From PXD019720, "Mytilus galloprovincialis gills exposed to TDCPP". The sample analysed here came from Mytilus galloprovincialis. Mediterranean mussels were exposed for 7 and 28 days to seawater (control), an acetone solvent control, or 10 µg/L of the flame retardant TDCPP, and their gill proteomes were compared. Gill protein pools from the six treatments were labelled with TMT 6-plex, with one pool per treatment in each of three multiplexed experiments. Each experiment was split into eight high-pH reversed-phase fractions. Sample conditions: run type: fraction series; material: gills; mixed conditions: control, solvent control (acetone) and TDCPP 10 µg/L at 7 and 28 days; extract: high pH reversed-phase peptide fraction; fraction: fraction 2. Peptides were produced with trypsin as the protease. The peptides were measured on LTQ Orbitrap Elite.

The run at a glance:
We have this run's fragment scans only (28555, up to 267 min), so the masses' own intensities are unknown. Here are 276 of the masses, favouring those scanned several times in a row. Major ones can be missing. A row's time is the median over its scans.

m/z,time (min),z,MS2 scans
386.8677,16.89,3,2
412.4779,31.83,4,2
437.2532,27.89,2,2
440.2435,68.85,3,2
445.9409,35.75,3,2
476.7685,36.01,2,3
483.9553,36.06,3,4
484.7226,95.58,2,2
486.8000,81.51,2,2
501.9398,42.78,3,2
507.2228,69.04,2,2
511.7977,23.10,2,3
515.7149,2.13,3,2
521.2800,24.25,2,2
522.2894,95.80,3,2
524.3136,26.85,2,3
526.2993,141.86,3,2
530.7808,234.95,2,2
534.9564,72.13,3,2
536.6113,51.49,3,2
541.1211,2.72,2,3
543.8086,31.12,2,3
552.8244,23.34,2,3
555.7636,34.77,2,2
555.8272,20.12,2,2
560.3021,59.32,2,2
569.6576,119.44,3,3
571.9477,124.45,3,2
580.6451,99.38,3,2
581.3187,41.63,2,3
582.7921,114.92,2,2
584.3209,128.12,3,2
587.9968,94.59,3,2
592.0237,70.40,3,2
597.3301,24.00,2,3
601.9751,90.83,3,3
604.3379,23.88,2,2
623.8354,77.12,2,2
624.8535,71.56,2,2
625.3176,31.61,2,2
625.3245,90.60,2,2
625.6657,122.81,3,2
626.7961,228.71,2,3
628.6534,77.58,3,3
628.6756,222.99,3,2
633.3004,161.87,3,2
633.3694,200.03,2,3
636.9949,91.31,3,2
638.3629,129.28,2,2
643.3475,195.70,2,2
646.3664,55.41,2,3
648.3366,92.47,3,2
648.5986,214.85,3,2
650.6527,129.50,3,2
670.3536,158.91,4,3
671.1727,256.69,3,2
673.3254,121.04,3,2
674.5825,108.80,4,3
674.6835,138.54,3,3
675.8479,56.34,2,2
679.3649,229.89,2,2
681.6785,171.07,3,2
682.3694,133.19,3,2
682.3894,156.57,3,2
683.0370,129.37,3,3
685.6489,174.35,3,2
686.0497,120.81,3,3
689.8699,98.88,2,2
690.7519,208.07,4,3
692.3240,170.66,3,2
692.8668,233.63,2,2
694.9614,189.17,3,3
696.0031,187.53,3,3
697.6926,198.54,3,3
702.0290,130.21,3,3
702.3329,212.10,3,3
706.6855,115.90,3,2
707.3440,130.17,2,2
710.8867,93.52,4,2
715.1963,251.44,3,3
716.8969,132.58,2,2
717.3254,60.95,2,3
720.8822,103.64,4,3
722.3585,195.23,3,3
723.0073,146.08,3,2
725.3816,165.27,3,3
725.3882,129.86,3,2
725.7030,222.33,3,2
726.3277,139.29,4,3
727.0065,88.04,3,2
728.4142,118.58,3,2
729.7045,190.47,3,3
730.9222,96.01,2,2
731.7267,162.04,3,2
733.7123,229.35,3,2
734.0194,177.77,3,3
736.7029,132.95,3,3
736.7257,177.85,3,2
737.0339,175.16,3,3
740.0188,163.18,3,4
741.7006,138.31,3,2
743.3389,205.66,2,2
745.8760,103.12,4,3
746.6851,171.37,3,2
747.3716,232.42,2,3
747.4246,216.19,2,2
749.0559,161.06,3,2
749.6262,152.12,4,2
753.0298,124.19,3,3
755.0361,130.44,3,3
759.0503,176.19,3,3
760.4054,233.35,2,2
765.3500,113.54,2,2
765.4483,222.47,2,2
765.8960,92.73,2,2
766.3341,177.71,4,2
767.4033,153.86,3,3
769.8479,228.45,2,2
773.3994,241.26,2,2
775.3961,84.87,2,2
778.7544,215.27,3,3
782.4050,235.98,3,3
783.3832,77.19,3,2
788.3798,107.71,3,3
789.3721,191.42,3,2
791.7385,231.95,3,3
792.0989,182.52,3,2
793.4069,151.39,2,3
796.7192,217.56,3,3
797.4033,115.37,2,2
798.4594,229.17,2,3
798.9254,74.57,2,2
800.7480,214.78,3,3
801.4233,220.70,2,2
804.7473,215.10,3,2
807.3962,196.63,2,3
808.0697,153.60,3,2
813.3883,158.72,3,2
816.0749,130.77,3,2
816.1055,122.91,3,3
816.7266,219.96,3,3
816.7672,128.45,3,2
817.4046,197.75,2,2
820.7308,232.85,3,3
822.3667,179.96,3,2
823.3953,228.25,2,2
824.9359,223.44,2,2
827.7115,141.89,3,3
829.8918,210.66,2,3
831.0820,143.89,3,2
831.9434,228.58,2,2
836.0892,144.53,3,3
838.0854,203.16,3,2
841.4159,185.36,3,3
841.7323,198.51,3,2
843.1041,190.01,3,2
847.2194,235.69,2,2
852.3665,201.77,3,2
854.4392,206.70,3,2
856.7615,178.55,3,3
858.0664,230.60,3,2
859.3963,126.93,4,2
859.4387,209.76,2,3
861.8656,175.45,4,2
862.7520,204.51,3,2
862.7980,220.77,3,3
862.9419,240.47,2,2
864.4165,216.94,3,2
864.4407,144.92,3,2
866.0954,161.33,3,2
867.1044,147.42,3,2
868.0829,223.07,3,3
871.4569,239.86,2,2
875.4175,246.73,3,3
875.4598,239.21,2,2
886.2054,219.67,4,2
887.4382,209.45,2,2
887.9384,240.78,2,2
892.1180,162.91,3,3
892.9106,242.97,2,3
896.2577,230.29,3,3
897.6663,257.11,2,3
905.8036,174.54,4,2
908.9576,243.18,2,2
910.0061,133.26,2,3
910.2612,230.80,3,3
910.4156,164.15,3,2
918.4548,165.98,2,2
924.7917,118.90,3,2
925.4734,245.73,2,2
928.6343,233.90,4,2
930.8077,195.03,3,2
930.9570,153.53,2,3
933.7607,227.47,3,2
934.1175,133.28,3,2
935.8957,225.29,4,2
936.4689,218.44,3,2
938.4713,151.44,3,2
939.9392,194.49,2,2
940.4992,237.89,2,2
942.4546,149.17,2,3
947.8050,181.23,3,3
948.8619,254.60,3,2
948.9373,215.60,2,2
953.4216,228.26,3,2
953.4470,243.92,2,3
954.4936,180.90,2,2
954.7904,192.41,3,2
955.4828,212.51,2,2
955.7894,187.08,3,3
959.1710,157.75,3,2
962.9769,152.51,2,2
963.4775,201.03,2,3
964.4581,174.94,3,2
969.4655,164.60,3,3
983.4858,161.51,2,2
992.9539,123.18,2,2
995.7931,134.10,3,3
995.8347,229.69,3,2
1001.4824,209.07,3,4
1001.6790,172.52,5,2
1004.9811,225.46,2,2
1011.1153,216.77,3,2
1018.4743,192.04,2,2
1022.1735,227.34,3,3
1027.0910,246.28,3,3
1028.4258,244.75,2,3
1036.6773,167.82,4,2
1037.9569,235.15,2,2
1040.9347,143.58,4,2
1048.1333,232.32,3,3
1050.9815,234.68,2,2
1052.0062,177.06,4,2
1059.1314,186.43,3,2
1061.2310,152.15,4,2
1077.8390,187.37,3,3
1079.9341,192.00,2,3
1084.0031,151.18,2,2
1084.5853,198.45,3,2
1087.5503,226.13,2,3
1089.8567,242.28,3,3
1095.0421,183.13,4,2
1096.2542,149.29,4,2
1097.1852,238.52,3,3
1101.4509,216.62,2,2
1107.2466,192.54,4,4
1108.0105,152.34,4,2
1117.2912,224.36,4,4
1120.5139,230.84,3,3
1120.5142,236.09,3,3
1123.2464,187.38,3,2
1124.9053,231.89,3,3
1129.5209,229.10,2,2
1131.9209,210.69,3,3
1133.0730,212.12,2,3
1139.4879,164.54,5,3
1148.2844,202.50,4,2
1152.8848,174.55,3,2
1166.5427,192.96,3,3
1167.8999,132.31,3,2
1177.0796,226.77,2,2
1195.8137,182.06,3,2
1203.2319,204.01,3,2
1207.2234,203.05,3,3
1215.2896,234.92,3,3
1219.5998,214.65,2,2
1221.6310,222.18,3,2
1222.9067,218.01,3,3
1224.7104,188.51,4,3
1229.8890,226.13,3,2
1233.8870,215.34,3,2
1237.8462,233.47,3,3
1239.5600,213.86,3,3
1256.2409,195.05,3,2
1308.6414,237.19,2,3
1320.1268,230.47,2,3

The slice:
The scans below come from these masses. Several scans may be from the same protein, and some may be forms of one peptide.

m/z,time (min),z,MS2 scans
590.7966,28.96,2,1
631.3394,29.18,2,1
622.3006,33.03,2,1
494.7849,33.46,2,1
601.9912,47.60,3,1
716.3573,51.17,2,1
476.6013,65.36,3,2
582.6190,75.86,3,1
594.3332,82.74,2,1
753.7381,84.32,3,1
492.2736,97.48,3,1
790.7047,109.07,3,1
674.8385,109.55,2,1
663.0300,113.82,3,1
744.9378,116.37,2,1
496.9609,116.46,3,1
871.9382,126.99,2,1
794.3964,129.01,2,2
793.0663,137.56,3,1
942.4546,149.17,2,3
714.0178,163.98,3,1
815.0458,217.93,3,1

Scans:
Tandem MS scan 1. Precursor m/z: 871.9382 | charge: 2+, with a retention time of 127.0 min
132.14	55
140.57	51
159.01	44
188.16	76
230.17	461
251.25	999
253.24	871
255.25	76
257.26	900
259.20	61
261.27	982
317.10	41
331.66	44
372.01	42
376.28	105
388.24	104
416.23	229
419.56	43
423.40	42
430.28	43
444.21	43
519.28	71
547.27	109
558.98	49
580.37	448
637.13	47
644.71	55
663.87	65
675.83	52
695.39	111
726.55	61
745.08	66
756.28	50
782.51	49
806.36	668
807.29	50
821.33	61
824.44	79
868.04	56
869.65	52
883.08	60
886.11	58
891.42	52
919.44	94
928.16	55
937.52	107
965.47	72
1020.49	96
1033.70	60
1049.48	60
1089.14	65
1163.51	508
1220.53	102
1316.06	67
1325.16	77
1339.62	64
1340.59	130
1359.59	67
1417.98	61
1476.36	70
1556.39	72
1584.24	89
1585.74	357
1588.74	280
Ions assigned:
- 376.28: y1 +K[TMT6plex]
- 580.37: y3 +GF
- 695.39: y4 +D
- 824.44: y5 +E
- 937.52: y6 +L
- 416.23: b2 +[TMT6plex]-GE
- 547.27: b3 +M
- 806.36: b6 +SGD
- 919.44: b7 +L
- 1163.51: b9 +ED
- 1220.53: b10 +G
- 259.20: a1
- 388.24: a2
- 519.28: a3
- 230.17: tag ion
Proposed peptide: [TMT6plex]-GEMSGDLEDGFK[TMT6plex] (confidence 99%)
Source protein: Annexin (MGAL_10B036315, A0A8B6HKX6)

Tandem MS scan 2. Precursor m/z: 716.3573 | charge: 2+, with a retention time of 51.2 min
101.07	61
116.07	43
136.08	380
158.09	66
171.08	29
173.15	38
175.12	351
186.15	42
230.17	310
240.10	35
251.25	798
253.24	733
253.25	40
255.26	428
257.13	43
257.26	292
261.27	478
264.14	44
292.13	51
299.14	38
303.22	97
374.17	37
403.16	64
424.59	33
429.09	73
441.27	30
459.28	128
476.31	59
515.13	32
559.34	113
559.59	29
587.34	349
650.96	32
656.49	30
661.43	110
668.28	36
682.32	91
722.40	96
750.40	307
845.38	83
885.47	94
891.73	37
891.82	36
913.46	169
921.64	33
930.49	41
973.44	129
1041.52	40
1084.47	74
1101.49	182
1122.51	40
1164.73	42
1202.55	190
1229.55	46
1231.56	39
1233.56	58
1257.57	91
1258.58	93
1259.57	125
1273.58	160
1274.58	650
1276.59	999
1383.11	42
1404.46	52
Ions assigned:
- 175.12: y1 +R
- 682.32: y5
- 845.38: y6 +Y
- 973.44: y7 +Q
- 1101.49: y8 +Q
- 459.28: b2 +[TMT6plex]-TQ
- 587.34: b3 +Q
- 750.40: b4 +Y
- 913.46: b5 +Y
- 1041.52: b6 +Q
- 158.09: y1-NH3
- 374.17: y3-NH3
- 1084.47: y8-NH3
- 441.27: b2-H2O
- 303.22: a1
- 559.34: a3
- 722.40: a4
- 885.47: a5
- 101.07: imm(Q)
- 136.08: imm(Y)
- 230.17: tag ion
Proposed peptide: [TMT6plex]-TQQYYQTDR (confidence 99%)
Source protein: Trichohyalin-plectin-homology domain-containing protein (MGAL_10B032297, A0A8B6CA14)

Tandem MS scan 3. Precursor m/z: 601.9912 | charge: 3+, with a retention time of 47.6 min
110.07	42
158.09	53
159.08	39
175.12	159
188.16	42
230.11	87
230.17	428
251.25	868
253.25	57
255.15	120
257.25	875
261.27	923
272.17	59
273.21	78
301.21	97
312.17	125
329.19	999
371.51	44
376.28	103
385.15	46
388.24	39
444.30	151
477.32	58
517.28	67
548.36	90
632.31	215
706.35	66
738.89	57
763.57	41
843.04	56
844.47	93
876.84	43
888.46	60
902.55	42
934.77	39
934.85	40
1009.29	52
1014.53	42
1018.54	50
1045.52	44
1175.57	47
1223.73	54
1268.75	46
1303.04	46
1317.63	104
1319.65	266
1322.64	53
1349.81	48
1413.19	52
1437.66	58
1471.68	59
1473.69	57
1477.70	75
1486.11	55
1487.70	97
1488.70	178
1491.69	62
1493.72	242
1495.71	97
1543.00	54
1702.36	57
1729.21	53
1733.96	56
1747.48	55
Ions assigned:
- 175.12: y1 +R
- 272.17: y2 +P
- 329.19: y3 +G
- 301.21: b1 +[TMT6plex]-A
- 388.24: b2 +S
- 517.28: b3 +E
- 632.31: b4 +D
- 158.09: y1-NH3
- 255.15: y2-NH3
- 312.17: y3-NH3
- 273.21: a1
- 230.17: tag ion
Proposed peptide: [TMT6plex]-ASEDGK[TMT6plex]VNTDGPR (confidence 99%)
Source protein: Synaptosomal-associated protein (MGAL_10B074898, A0A8B6G963)

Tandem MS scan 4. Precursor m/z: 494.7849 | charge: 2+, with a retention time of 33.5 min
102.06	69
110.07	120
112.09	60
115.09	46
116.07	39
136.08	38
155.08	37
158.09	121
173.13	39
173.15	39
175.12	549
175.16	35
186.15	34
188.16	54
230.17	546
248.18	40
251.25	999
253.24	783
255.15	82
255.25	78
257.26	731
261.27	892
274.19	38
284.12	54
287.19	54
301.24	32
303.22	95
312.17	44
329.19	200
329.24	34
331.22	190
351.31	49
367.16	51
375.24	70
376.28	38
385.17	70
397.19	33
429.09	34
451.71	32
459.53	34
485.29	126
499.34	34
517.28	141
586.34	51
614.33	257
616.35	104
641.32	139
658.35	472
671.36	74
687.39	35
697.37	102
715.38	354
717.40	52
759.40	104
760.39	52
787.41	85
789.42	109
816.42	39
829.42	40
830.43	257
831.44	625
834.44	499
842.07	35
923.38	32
Ions assigned:
- 175.12: y1 +R
- 274.19: y2 +V
- 375.24: y3 +T
- 658.35: y6 +PGE
- 331.22: b1 +[TMT6plex]-T
- 485.29: b3 +PG
- 614.33: b4 +E
- 715.38: b5 +T
- 158.09: y1-NH3
- 641.32: y6-NH3
- 697.37: b5-H2O
- 303.22: a1
- 586.34: a4
- 687.39: a5
- 284.12: PGE internal
- 385.17: PGET internal
- 102.06: imm(E)
- 112.09: imm(R-NH3)
- 230.17: tag ion
Proposed peptide: [TMT6plex]-TPGETVR (confidence 55%); anything else (confidence 45%)
Source protein: Cilia- and flagella-associated protein 46 (MGAL_10B045638, A0A8B6CHP5), if the peptide is right

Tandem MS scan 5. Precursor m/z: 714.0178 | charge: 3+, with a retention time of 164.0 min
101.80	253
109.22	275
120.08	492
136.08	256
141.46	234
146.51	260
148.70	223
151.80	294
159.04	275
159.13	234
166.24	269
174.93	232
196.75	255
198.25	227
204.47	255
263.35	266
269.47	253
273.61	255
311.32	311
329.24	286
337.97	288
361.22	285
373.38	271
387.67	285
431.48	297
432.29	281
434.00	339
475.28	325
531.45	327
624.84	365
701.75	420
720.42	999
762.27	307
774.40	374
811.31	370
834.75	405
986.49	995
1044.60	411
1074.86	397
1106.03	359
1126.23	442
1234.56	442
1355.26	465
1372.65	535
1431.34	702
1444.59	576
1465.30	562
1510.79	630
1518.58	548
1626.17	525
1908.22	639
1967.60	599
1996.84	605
Ions assigned:
- 361.22: y3 +SVR
- 774.40: y7
- 986.49: y9 +PD
- 329.24: b1 +[TMT6plex]-V
- 720.42: b4 +LYD
- 120.08: imm(F)
- 136.08: imm(Y)
Proposed peptide: [TMT6plex]-VLYDFDGDPDNGELSVR (confidence 90%)
Source protein: SH3 domain-containing protein (MGAL_10B041234, A0A8B6BQW6)

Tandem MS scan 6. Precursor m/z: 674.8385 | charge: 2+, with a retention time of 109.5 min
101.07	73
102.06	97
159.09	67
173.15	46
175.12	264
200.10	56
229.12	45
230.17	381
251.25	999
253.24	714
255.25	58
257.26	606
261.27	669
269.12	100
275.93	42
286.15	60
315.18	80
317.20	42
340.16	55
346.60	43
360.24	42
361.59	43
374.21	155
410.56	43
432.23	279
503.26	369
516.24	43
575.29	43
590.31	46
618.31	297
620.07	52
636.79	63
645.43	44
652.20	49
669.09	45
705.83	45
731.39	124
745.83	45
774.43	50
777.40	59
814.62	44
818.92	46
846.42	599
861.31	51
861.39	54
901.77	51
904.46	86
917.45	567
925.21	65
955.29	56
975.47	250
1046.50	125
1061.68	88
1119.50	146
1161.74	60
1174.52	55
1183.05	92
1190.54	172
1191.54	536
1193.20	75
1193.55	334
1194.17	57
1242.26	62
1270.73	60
Ions assigned:
- 175.12: y1 +R
- 374.21: y3 +AQ
- 503.26: y4 +E
- 917.45: y7 +WLD
- 317.20: b1 +[TMT6plex]-S
- 432.23: b2 +D
- 618.31: b3 +W
- 731.39: b4 +L
- 846.42: b5 +D
- 975.47: b6 +E
- 1046.50: b7 +A
- 286.15: y2-NH3
- 590.31: a3
- 101.07: imm(Q)
- 102.06: imm(E)
- 159.09: imm(W)
- 230.17: tag ion
Proposed peptide: [TMT6plex]-SDWLDEAQR (confidence 99%)
Source protein: Nesprin-1 (MGAL_10B092269, A0A8B6GHV0)

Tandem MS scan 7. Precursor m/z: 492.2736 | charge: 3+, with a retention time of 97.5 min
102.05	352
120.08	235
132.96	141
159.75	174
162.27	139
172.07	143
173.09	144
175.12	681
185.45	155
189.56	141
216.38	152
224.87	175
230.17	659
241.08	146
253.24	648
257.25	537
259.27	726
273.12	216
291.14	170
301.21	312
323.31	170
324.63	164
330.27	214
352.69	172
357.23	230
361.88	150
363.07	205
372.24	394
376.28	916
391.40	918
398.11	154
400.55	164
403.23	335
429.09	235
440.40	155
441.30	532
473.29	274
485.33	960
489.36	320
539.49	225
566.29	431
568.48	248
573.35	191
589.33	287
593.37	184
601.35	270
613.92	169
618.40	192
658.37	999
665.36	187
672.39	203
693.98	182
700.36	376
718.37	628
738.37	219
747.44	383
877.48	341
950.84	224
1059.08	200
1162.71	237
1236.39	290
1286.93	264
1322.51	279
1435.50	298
Ions assigned:
- 175.12: y1 +R
- 403.23: y3 +ID
- 589.33: y5 +SV
- 718.37: y6 +E
- 301.21: b1 +[TMT6plex]-A
- 372.24: b2 +A
- 473.29: b3 +T
- 601.35: b4 +Q
- 658.37: b5 +G
- 273.12: y2-NH3
- 700.36: y6-H2O
- 102.05: imm(E)
- 230.17: tag ion
Proposed peptide: [TMT6plex]-AATQGVESVIDR (confidence 99%)
Source protein: Annexin (MGAL_10B036315, A0A8B6HKX6)

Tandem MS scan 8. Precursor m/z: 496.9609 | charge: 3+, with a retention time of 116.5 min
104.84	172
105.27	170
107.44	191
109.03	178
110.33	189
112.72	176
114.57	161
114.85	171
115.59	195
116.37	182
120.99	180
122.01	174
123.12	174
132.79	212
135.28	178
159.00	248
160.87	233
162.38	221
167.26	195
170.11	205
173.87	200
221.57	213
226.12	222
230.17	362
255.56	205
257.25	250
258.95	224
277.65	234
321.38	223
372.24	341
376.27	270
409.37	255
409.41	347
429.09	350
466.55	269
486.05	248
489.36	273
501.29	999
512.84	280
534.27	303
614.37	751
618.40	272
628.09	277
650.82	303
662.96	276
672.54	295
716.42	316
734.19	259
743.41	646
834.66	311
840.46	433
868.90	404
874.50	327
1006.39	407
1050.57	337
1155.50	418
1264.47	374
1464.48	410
Ions assigned:
- 376.27: y1 +K[TMT6plex]
- 489.36: y2 +L
- 618.40: y3 +E
- 372.24: b2 +[TMT6plex]-AA
- 501.29: b3 +E
- 614.37: b4 +I
- 743.41: b5 +E
- 230.17: tag ion
Proposed peptide: [TMT6plex]-AAEIEQELK[TMT6plex] (confidence 99%)
Source protein: alanine transaminase (MGAL_10B083291, A0A8B6CBI6)

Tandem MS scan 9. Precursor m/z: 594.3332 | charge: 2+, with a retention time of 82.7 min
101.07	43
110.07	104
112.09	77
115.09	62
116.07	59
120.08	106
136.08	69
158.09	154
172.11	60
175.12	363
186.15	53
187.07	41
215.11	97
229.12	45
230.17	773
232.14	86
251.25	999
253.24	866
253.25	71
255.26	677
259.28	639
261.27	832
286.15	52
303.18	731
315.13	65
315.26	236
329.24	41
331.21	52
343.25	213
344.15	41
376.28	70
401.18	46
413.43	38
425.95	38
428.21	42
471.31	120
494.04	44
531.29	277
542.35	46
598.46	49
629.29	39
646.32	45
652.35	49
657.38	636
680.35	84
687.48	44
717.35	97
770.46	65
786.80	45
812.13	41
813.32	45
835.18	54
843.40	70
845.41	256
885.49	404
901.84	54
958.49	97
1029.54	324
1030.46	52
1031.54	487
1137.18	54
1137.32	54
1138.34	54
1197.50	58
Ions assigned:
- 175.12: y1 +R
- 232.14: y2 +G
- 303.18: y3 +A
- 531.29: y5 +ID
- 646.32: y6 +D
- 717.35: y7 +A
- 845.41: y8 +Q
- 343.25: b1 +[TMT6plex]-I
- 471.31: b2 +Q
- 542.35: b3 +A
- 657.38: b4 +D
- 770.46: b5 +I
- 885.49: b6 +D
- 158.09: y1-NH3
- 215.11: y2-NH3
- 286.15: y3-NH3
- 401.18: y4-NH3
- 629.29: y6-NH3
- 315.26: a1
- 315.13: QAD internal
- 344.15: DID internal
- 428.21: QADI internal
- 101.07: imm(Q)
- 112.09: imm(R-NH3)
- 230.17: tag ion
Proposed peptide: [TMT6plex]-IQADIDAGR (confidence 99%)
Source protein: Nesprin-1 (MGAL_10B092269, A0A8B6GHV0)

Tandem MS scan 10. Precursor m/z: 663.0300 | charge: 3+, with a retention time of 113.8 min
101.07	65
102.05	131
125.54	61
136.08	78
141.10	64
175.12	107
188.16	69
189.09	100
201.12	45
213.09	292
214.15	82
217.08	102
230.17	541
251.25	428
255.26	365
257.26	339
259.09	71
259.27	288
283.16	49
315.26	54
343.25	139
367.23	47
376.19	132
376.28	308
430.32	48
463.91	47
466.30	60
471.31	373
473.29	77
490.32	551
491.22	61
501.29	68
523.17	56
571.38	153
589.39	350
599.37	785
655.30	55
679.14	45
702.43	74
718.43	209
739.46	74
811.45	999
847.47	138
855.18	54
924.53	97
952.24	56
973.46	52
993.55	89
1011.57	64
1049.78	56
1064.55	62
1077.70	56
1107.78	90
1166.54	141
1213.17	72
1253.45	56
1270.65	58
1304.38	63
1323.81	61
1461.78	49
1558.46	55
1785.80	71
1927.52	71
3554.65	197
Ions assigned:
- 376.28: y1 +K[TMT6plex]
- 490.32: y2 +N
- 589.39: y3 +V
- 718.43: y4 +E
- 847.47: y5 +E
- 343.25: b1 +[TMT6plex]-L
- 471.31: b2 +Q
- 599.37: b3 +Q
- 811.45: b5 +PD
- 924.53: b6 +I
- 1011.57: b7 +S
- 473.29: y2-NH3
- 993.55: b7-H2O
- 315.26: a1
- 571.38: a3
- 189.09: SE-CO internal
- 201.12: IS internal
- 213.09: PD internal
- 217.08: SE internal
- 259.09: EE internal
- 101.07: imm(Q)
- 102.05: imm(E)
- 230.17: tag ion
Proposed peptide: [TMT6plex]-LQQPDISEEEVNK[TMT6plex] (confidence 99%)
Source protein: Nesprin-1 (MGAL_10B092269, A0A8B6GHV0)

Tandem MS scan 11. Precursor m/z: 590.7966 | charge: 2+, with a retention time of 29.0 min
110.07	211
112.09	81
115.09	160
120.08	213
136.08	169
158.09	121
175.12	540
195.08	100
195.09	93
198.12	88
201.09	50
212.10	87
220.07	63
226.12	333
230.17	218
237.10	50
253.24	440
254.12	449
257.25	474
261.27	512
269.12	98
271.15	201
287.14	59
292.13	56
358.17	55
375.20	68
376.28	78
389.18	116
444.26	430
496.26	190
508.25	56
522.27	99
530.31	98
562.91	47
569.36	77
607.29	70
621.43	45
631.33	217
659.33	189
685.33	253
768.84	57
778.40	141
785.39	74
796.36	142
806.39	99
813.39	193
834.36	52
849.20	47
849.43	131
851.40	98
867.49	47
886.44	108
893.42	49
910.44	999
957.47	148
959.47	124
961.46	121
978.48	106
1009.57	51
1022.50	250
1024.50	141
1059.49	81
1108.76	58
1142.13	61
Ions assigned:
- 175.12: y1 +R
- 375.20: y3 +AE
- 522.27: y4 +F
- 685.33: y5 +Y
- 813.39: y6 +Q
- 910.44: y7 +P
- 271.15: b2 +NR
- 496.26: b4 +PQ
- 659.33: b5 +Y
- 806.39: b6 +F
- 158.09: y1-NH3
- 287.14: y2-NH3
- 358.17: y3-NH3
- 796.36: y6-NH3
- 893.42: y7-NH3
- 254.12: b2-NH3
- 631.33: a5
- 778.40: a6
- 389.18: PQY internal
- 607.29: PQYFA internal
- 112.09: imm(R-NH3)
- 120.08: imm(F)
- 136.08: imm(Y)
Proposed peptide: NRPQYFAER (confidence 99%)
Source protein: Annexin (MGAL_10B036315, A0A8B6HKX6)

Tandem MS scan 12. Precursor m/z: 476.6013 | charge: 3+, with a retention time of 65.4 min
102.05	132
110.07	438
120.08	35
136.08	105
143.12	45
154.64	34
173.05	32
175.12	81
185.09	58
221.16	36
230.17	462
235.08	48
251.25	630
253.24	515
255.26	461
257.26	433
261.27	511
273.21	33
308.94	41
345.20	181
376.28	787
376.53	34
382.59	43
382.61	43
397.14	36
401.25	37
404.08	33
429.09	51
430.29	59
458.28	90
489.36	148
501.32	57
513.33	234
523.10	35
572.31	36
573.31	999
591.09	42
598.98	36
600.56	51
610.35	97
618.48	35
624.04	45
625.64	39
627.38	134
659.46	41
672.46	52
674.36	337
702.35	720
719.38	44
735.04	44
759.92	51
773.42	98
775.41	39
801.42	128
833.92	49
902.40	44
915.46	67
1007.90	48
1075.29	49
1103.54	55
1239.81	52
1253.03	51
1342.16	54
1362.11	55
Ions assigned:
- 376.28: y1 +K[TMT6plex]
- 513.33: y2 +H
- 627.38: y3 +N
- 345.20: b1 +[TMT6plex]-D
- 458.28: b2 +L
- 573.31: b3 +D
- 702.35: b4 +E
- 801.42: b5 +V
- 915.46: b6 +N
- 610.35: y3-NH3
- 430.29: a2
- 674.36: a4
- 773.42: a5
- 102.05: imm(E)
- 110.07: imm(H)
- 230.17: tag ion
Proposed peptide: [TMT6plex]-DLDEVNHK[TMT6plex] (confidence 98%)
Source protein: Nesprin-1 (MGAL_10B092269, A0A8B6GHV0)

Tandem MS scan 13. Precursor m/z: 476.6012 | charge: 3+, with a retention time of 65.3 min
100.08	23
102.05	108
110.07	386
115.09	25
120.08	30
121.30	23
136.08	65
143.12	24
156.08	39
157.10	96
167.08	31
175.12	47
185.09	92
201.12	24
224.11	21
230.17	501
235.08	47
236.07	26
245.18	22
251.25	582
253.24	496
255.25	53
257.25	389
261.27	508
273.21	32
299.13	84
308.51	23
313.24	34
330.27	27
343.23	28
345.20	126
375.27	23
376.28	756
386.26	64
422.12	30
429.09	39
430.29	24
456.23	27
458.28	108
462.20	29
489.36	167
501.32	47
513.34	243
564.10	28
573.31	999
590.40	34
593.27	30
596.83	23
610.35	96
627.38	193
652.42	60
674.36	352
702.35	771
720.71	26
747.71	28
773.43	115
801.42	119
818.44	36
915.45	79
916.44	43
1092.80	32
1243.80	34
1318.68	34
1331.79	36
Same precursor as scan 12 and at about the same time. Shared peaks include that scan's b2, b3, b4, b5, b6, y1, y2 and y3.
Ions assigned:
- 376.28: y1 +K[TMT6plex]
- 513.34: y2 +H
- 627.38: y3 +N
- 345.20: b1 +[TMT6plex]-D
- 458.28: b2 +L
- 573.31: b3 +D
- 702.35: b4 +E
- 801.42: b5 +V
- 915.45: b6 +N
- 610.35: y3-NH3
- 430.29: a2
- 674.36: a4
- 773.43: a5
- 102.05: imm(E)
- 110.07: imm(H)
- 230.17: tag ion
Proposed peptide: [TMT6plex]-DLDEVNHK[TMT6plex] (confidence 98%)
Source protein: Nesprin-1 (MGAL_10B092269, A0A8B6GHV0)

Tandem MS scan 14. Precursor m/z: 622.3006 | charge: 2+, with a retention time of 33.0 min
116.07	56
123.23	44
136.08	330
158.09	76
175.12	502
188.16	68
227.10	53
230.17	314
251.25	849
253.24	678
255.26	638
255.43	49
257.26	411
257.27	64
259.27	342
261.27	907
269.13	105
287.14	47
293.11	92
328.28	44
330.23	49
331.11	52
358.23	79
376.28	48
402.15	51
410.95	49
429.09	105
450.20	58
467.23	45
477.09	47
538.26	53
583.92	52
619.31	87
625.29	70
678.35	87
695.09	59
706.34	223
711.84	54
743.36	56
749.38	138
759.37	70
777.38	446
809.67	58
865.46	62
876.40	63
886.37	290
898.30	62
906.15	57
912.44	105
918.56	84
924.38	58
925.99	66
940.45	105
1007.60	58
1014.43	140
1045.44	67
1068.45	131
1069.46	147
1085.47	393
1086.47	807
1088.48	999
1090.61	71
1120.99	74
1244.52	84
Ions assigned:
- 175.12: y1 +R
- 467.23: y3 +YE
- 538.26: y4 +A
- 625.29: y5 +S
- 886.37: y7 +C[Carbamidomethyl]T
- 358.23: b1 +[TMT6plex]-Q
- 619.31: b3 +C[Carbamidomethyl]T
- 706.34: b4 +S
- 777.38: b5 +A
- 940.45: b6 +Y
- 158.09: y1-NH3
- 287.14: y2-NH3
- 450.20: y3-NH3
- 759.37: b5-H2O
- 330.23: a1
- 678.35: a4
- 749.38: a5
- 136.08: imm(Y)
- 230.17: tag ion
Proposed peptide: [TMT6plex]-QC[Carbamidomethyl]TSAYER (confidence 90%)
Source protein: Mab-21-like nucleotidyltransferase domain-containing protein (MGAL_10B028545, A0A8B6GA12)

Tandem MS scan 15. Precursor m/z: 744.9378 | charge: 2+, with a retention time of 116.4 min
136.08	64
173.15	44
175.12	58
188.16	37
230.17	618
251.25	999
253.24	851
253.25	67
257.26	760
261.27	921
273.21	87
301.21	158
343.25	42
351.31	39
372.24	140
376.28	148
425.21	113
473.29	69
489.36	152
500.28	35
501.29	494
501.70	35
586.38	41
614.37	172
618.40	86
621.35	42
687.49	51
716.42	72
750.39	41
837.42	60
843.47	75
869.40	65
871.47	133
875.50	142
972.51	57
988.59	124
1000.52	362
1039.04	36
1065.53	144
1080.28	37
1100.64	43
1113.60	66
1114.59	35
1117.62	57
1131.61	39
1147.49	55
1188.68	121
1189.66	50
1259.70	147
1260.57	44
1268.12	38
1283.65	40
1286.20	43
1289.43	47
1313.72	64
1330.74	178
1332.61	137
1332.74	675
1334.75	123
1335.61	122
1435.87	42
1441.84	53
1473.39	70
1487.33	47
Same neutral mass as scan 8, in a different charge state and at about the same time. Recurring here: that scan's b2, b3, b4, y1, y2 and y3.
Ions assigned:
- 376.28: y1 +K[TMT6plex]
- 489.36: y2 +L
- 618.40: y3 +E
- 875.50: y5 +EQ
- 988.59: y6 +I
- 1117.62: y7 +E
- 1188.68: y8 +A
- 301.21: b1 +[TMT6plex]-A
- 372.24: b2 +A
- 501.29: b3 +E
- 614.37: b4 +I
- 871.47: b6 +EQ
- 1000.52: b7 +E
- 1113.60: b8 +L
- 273.21: a1
- 473.29: a3
- 586.38: a4
- 843.47: a6
- 230.17: tag ion
Proposed peptide: [TMT6plex]-AAEIEQELK[TMT6plex] (confidence 99%)
Source protein: alanine transaminase (MGAL_10B083291, A0A8B6CBI6)

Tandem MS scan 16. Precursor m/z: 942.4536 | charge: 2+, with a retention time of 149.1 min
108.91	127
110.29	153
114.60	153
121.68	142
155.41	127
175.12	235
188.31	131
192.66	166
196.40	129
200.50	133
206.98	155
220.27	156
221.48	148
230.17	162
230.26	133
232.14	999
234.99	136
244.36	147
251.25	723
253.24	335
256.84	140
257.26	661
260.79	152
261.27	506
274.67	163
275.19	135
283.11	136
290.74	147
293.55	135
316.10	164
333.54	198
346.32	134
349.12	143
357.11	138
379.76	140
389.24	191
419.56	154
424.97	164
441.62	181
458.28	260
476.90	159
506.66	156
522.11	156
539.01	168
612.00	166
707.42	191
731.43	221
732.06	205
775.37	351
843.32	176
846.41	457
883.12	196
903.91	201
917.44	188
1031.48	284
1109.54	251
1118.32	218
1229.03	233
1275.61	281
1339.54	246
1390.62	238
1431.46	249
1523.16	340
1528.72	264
Ions assigned:
- 175.12: y1 +R
- 232.14: y2 +G
- 1109.54: y10
- 458.28: b2 +[TMT6plex]-LD
- 775.37: b5 +SDD
- 846.41: b6 +A
- 917.44: b7 +A
- 1031.48: b8 +N
- 1275.61: b10 +ML
- 230.17: tag ion
Proposed peptide: [TMT6plex]-LDSDDAANMLYVN[Deamidated]GR (confidence 90%)
Source protein: Dimethylargininase (MGAL_10B057303, A0A8B6D255)

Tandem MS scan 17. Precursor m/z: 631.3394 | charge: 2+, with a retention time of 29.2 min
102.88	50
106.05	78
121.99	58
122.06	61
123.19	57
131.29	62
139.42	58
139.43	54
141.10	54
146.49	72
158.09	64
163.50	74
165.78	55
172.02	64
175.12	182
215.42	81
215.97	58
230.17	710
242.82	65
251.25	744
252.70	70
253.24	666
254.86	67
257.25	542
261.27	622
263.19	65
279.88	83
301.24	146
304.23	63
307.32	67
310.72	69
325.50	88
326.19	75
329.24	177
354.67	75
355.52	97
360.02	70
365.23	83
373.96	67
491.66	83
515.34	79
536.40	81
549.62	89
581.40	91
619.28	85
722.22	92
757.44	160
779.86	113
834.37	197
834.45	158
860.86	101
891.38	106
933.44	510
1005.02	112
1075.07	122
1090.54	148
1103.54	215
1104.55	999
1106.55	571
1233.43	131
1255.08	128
Ions assigned:
- 175.12: y1 +R
- 619.28: y5
- 834.37: y7 +SQ
- 933.44: y8 +V
- 329.24: b1 +[TMT6plex]-V
- 515.34: b3 +VS
- 757.44: b5 +QN
- 158.09: y1-NH3
- 301.24: a1
- 230.17: tag ion
Proposed peptide: [TMT6plex]-VVSQNSNER (confidence 90%)
Source protein: Myosin I (MGAL_10B069192, A0A8B6C3L8)

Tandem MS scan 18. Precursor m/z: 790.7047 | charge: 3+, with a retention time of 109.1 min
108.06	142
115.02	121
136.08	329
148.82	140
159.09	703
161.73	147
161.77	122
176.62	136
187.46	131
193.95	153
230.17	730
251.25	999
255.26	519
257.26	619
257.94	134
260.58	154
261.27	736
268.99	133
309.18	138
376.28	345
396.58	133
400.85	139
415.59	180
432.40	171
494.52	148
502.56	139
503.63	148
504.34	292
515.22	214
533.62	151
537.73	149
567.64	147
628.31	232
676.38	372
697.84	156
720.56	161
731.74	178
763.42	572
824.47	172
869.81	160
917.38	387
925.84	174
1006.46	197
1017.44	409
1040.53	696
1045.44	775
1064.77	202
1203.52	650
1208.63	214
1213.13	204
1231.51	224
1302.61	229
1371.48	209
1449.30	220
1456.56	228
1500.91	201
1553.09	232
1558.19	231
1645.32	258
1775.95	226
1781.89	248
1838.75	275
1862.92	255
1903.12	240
Ions assigned:
- 376.28: y1 +K[TMT6plex]
- 504.34: y2 +Q
- 676.38: y4 +GD
- 763.42: y5 +S
- 1040.53: y7 +NY
- 515.22: b4
- 628.31: b5 +L
- 917.38: b7 +C[Carbamidomethyl]E
- 1045.44: b8 +Q
- 1231.51: b9 +W
- 1017.44: a8
- 1203.52: a9
- 136.08: imm(Y)
- 159.09: imm(W)
- 230.17: tag ion
Proposed peptide: NREDLC[Carbamidomethyl]EQWVNYSGDQK[TMT6plex] (confidence 99%)
Source protein: Nesprin-1 (MGAL_10B092269, A0A8B6GHV0)

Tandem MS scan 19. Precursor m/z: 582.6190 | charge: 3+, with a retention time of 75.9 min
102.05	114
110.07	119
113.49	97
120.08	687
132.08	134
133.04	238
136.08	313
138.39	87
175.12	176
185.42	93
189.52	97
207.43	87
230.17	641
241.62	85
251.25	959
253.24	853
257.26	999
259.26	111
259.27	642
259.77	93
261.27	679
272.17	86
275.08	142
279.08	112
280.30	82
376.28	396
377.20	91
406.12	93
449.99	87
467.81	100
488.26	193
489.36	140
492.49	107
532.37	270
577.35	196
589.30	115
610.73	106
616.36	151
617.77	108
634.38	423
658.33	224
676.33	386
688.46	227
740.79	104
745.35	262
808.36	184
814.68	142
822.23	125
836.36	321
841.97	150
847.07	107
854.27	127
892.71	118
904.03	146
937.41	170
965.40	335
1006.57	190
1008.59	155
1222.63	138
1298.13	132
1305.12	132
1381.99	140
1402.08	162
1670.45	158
Ions assigned:
- 376.28: y1 +K[TMT6plex]
- 577.35: y3 +SN
- 634.38: y4 +G
- 488.26: b2 +[TMT6plex]-EE
- 589.30: b3 +T
- 676.33: b4 +S
- 836.36: b5 +C[Carbamidomethyl]
- 965.40: b6 +E
- 616.36: y4-H2O
- 658.33: b4-H2O
- 102.05: imm(E)
- 120.08: imm(F)
- 133.04: imm(C(cam))
- 230.17: tag ion
Proposed peptide: [TMT6plex]-EETSC[Carbamidomethyl]EFGSNK[TMT6plex] (confidence 99%)
Source protein: Solute carrier family 25 (Mitochondrial phosphate transporter), member 3 (MGAL_10B006256, A0A8B6FIW7)

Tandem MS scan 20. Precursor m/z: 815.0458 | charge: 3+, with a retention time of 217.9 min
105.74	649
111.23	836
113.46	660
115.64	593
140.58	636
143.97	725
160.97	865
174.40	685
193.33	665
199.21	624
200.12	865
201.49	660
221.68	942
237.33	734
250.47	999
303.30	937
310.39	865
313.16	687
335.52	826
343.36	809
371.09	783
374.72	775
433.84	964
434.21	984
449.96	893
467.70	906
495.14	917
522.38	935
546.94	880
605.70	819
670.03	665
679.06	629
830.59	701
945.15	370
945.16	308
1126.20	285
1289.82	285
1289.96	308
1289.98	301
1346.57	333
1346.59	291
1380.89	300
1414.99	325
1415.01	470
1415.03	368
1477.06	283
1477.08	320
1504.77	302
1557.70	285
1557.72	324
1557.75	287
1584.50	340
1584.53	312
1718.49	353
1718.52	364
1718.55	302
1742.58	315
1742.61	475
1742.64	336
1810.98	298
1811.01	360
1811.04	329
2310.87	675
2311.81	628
Ions assigned: none
Proposed peptide: not identified

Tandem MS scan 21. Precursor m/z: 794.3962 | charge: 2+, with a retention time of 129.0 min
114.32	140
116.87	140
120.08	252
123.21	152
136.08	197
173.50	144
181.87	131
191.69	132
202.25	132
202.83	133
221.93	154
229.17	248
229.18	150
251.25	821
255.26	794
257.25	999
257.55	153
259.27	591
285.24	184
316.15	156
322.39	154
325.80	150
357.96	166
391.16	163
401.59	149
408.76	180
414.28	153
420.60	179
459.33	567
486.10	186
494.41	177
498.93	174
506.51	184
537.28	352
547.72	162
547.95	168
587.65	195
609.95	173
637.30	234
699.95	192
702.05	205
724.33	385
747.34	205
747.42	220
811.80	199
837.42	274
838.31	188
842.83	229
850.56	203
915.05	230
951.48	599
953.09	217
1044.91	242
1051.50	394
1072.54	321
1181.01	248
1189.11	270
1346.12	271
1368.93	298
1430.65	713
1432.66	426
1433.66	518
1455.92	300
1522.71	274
Ions assigned:
- 537.28: y4
- 951.48: y8
- 637.30: b3 +[TMT6plex]-EYD
- 724.33: b4 +S
- 837.42: b5 +L
- 1051.50: b7 +VD
- 120.08: imm(F)
- 136.08: imm(Y)
Proposed peptide: [TMT6plex]-EYDSLVDQSFR (confidence 45%); anything else (confidence 55%)
Source protein: Glypican 6 (MGAL_10B073034, A0A8B6GMY4), if the peptide is right

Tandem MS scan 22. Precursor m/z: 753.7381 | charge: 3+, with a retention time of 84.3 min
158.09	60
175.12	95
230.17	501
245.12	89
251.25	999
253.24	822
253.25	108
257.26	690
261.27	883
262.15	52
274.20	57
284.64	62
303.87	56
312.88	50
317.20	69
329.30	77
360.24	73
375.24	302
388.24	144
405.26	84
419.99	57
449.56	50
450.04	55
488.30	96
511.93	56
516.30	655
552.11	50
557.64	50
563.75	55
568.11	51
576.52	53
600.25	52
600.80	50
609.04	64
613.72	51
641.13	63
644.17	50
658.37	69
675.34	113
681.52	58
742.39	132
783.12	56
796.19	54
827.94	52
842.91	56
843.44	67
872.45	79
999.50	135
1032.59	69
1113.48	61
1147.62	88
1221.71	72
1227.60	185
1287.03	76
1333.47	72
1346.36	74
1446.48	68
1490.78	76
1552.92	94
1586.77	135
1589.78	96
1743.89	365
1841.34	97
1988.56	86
Ions assigned:
- 175.12: y1 +R
- 262.15: y2 +S
- 375.24: y3 +I
- 675.34: y6 +AND
- 1032.59: y7 +K[TMT6plex]
- 1147.62: y8 +D
- 1743.89: y13
- 872.45: y13 2+
- 317.20: b1 +[TMT6plex]-S
- 388.24: b2 +A
- 516.30: b3 +Q
- 742.39: b5 +PE
- 999.50: b7 +EQ
- 1227.60: b9 +LD
- 158.09: y1-NH3
- 245.12: y2-NH3
- 360.24: a2
- 488.30: a3
- 658.37: DK[TMT6plex]AN internal
- 230.17: tag ion
Proposed peptide: [TMT6plex]-SAQPEEQLDK[TMT6plex]ANDISR (confidence 99%)
Source protein: Nesprin-1 (MGAL_10B092269, A0A8B6GHV0)

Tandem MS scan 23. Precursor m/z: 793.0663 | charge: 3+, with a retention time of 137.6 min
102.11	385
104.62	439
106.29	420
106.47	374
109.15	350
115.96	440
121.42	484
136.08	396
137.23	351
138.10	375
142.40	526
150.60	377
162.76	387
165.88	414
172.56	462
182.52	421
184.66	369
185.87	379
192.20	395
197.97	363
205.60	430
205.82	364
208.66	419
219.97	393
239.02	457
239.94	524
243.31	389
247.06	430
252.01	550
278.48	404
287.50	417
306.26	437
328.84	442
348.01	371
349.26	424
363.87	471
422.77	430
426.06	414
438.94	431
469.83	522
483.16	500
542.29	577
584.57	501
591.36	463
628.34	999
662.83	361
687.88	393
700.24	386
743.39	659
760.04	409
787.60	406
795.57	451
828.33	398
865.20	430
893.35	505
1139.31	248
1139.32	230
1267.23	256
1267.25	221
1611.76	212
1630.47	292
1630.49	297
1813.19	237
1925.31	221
Ions assigned:
- 628.34: y5
- 542.29: y9 2+
- 743.39: b5
- 136.08: imm(Y)
Proposed peptide: [TMT6plex]-GNIDNYSVDSEVNIPEVQR (confidence 60%); anything else (confidence 40%)
Source protein: Arachidonate 5-lipoxygenase (MGAL_10B037563, A0A8B6EVT8), if the peptide is right

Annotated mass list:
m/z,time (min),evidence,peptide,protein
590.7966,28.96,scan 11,NRPQYFAER,Annexin (A0A8B6HKX6)
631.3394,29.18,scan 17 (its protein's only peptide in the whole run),[TMT6plex]-VVSQNSNER,Myosin I (A0A8B6C3L8) (rests on one peptide)
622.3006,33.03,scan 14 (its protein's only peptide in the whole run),[TMT6plex]-QC[Carbamidomethyl]TSAYER,Mab-21-like nucleotidyltransferase domain-containing protein (A0A8B6GA12) (rests on one peptide)
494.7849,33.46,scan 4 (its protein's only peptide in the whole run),[TMT6plex]-TPGETVR (uncertain),"Cilia- and flagella-associated protein 46 (A0A8B6CHP5), if the peptide is right (rests on one peptide)"
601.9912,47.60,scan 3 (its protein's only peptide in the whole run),[TMT6plex]-ASEDGK[TMT6plex]VNTDGPR,Synaptosomal-associated protein (A0A8B6G963) (rests on one peptide)
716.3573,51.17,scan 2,[TMT6plex]-TQQYYQTDR,Trichohyalin-plectin-homology domain-containing protein (A0A8B6CA14)
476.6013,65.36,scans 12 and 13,[TMT6plex]-DLDEVNHK[TMT6plex],Nesprin-1 (A0A8B6GHV0)
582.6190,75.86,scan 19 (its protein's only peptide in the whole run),[TMT6plex]-EETSC[Carbamidomethyl]EFGSNK[TMT6plex],"Solute carrier family 25 (Mitochondrial phosphate transporter), member 3 (A0A8B6FIW7) (rests on one peptide)"
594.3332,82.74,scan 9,[TMT6plex]-IQADIDAGR,Nesprin-1 (A0A8B6GHV0)
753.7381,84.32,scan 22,[TMT6plex]-SAQPEEQLDK[TMT6plex]ANDISR,Nesprin-1 (A0A8B6GHV0)
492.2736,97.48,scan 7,[TMT6plex]-AATQGVESVIDR,Annexin (A0A8B6HKX6)
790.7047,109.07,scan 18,NREDLC[Carbamidomethyl]EQWVNYSGDQK[TMT6plex],Nesprin-1 (A0A8B6GHV0)
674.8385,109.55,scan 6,[TMT6plex]-SDWLDEAQR,Nesprin-1 (A0A8B6GHV0)
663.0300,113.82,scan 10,[TMT6plex]-LQQPDISEEEVNK[TMT6plex],Nesprin-1 (A0A8B6GHV0)
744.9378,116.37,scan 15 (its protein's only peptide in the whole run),[TMT6plex]-AAEIEQELK[TMT6plex],alanine transaminase (A0A8B6CBI6) (rests on one peptide)
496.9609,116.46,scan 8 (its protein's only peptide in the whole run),[TMT6plex]-AAEIEQELK[TMT6plex],alanine transaminase (A0A8B6CBI6) (rests on one peptide)
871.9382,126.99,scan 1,[TMT6plex]-GEMSGDLEDGFK[TMT6plex],Annexin (A0A8B6HKX6)
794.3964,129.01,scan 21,[TMT6plex]-EYDSLVDQSFR (only a guess),"Glypican 6 (A0A8B6GMY4), if the peptide is right"
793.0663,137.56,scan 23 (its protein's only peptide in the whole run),[TMT6plex]-GNIDNYSVDSEVNIPEVQR (uncertain),"Arachidonate 5-lipoxygenase (A0A8B6EVT8), if the peptide is right (rests on one peptide)"
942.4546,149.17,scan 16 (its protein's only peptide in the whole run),[TMT6plex]-LDSDDAANMLYVN[Deamidated]GR,Dimethylargininase (A0A8B6D255) (rests on one peptide)
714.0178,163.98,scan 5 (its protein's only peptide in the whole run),[TMT6plex]-VLYDFDGDPDNGELSVR,SH3 domain-containing protein (A0A8B6BQW6) (rests on one peptide)
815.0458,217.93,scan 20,no label,-

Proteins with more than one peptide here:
- Scans 1, 7 and 11: 3 peptides of Annexin (MGAL_10B036315, A0A8B6HKX6). These scans cover residues 73-84, 142-153 and 161-169 of its 233 residues.
- Scans 6, 9, 10, 12, 13, 18 and 22: 6 peptides of Nesprin-1 (MGAL_10B092269, A0A8B6GHV0). These scans cover residues 1260-1268, 1303-1311, 1492-1507, 1878-1894, 1907-1919 and 2185-2192 of its 2602 residues.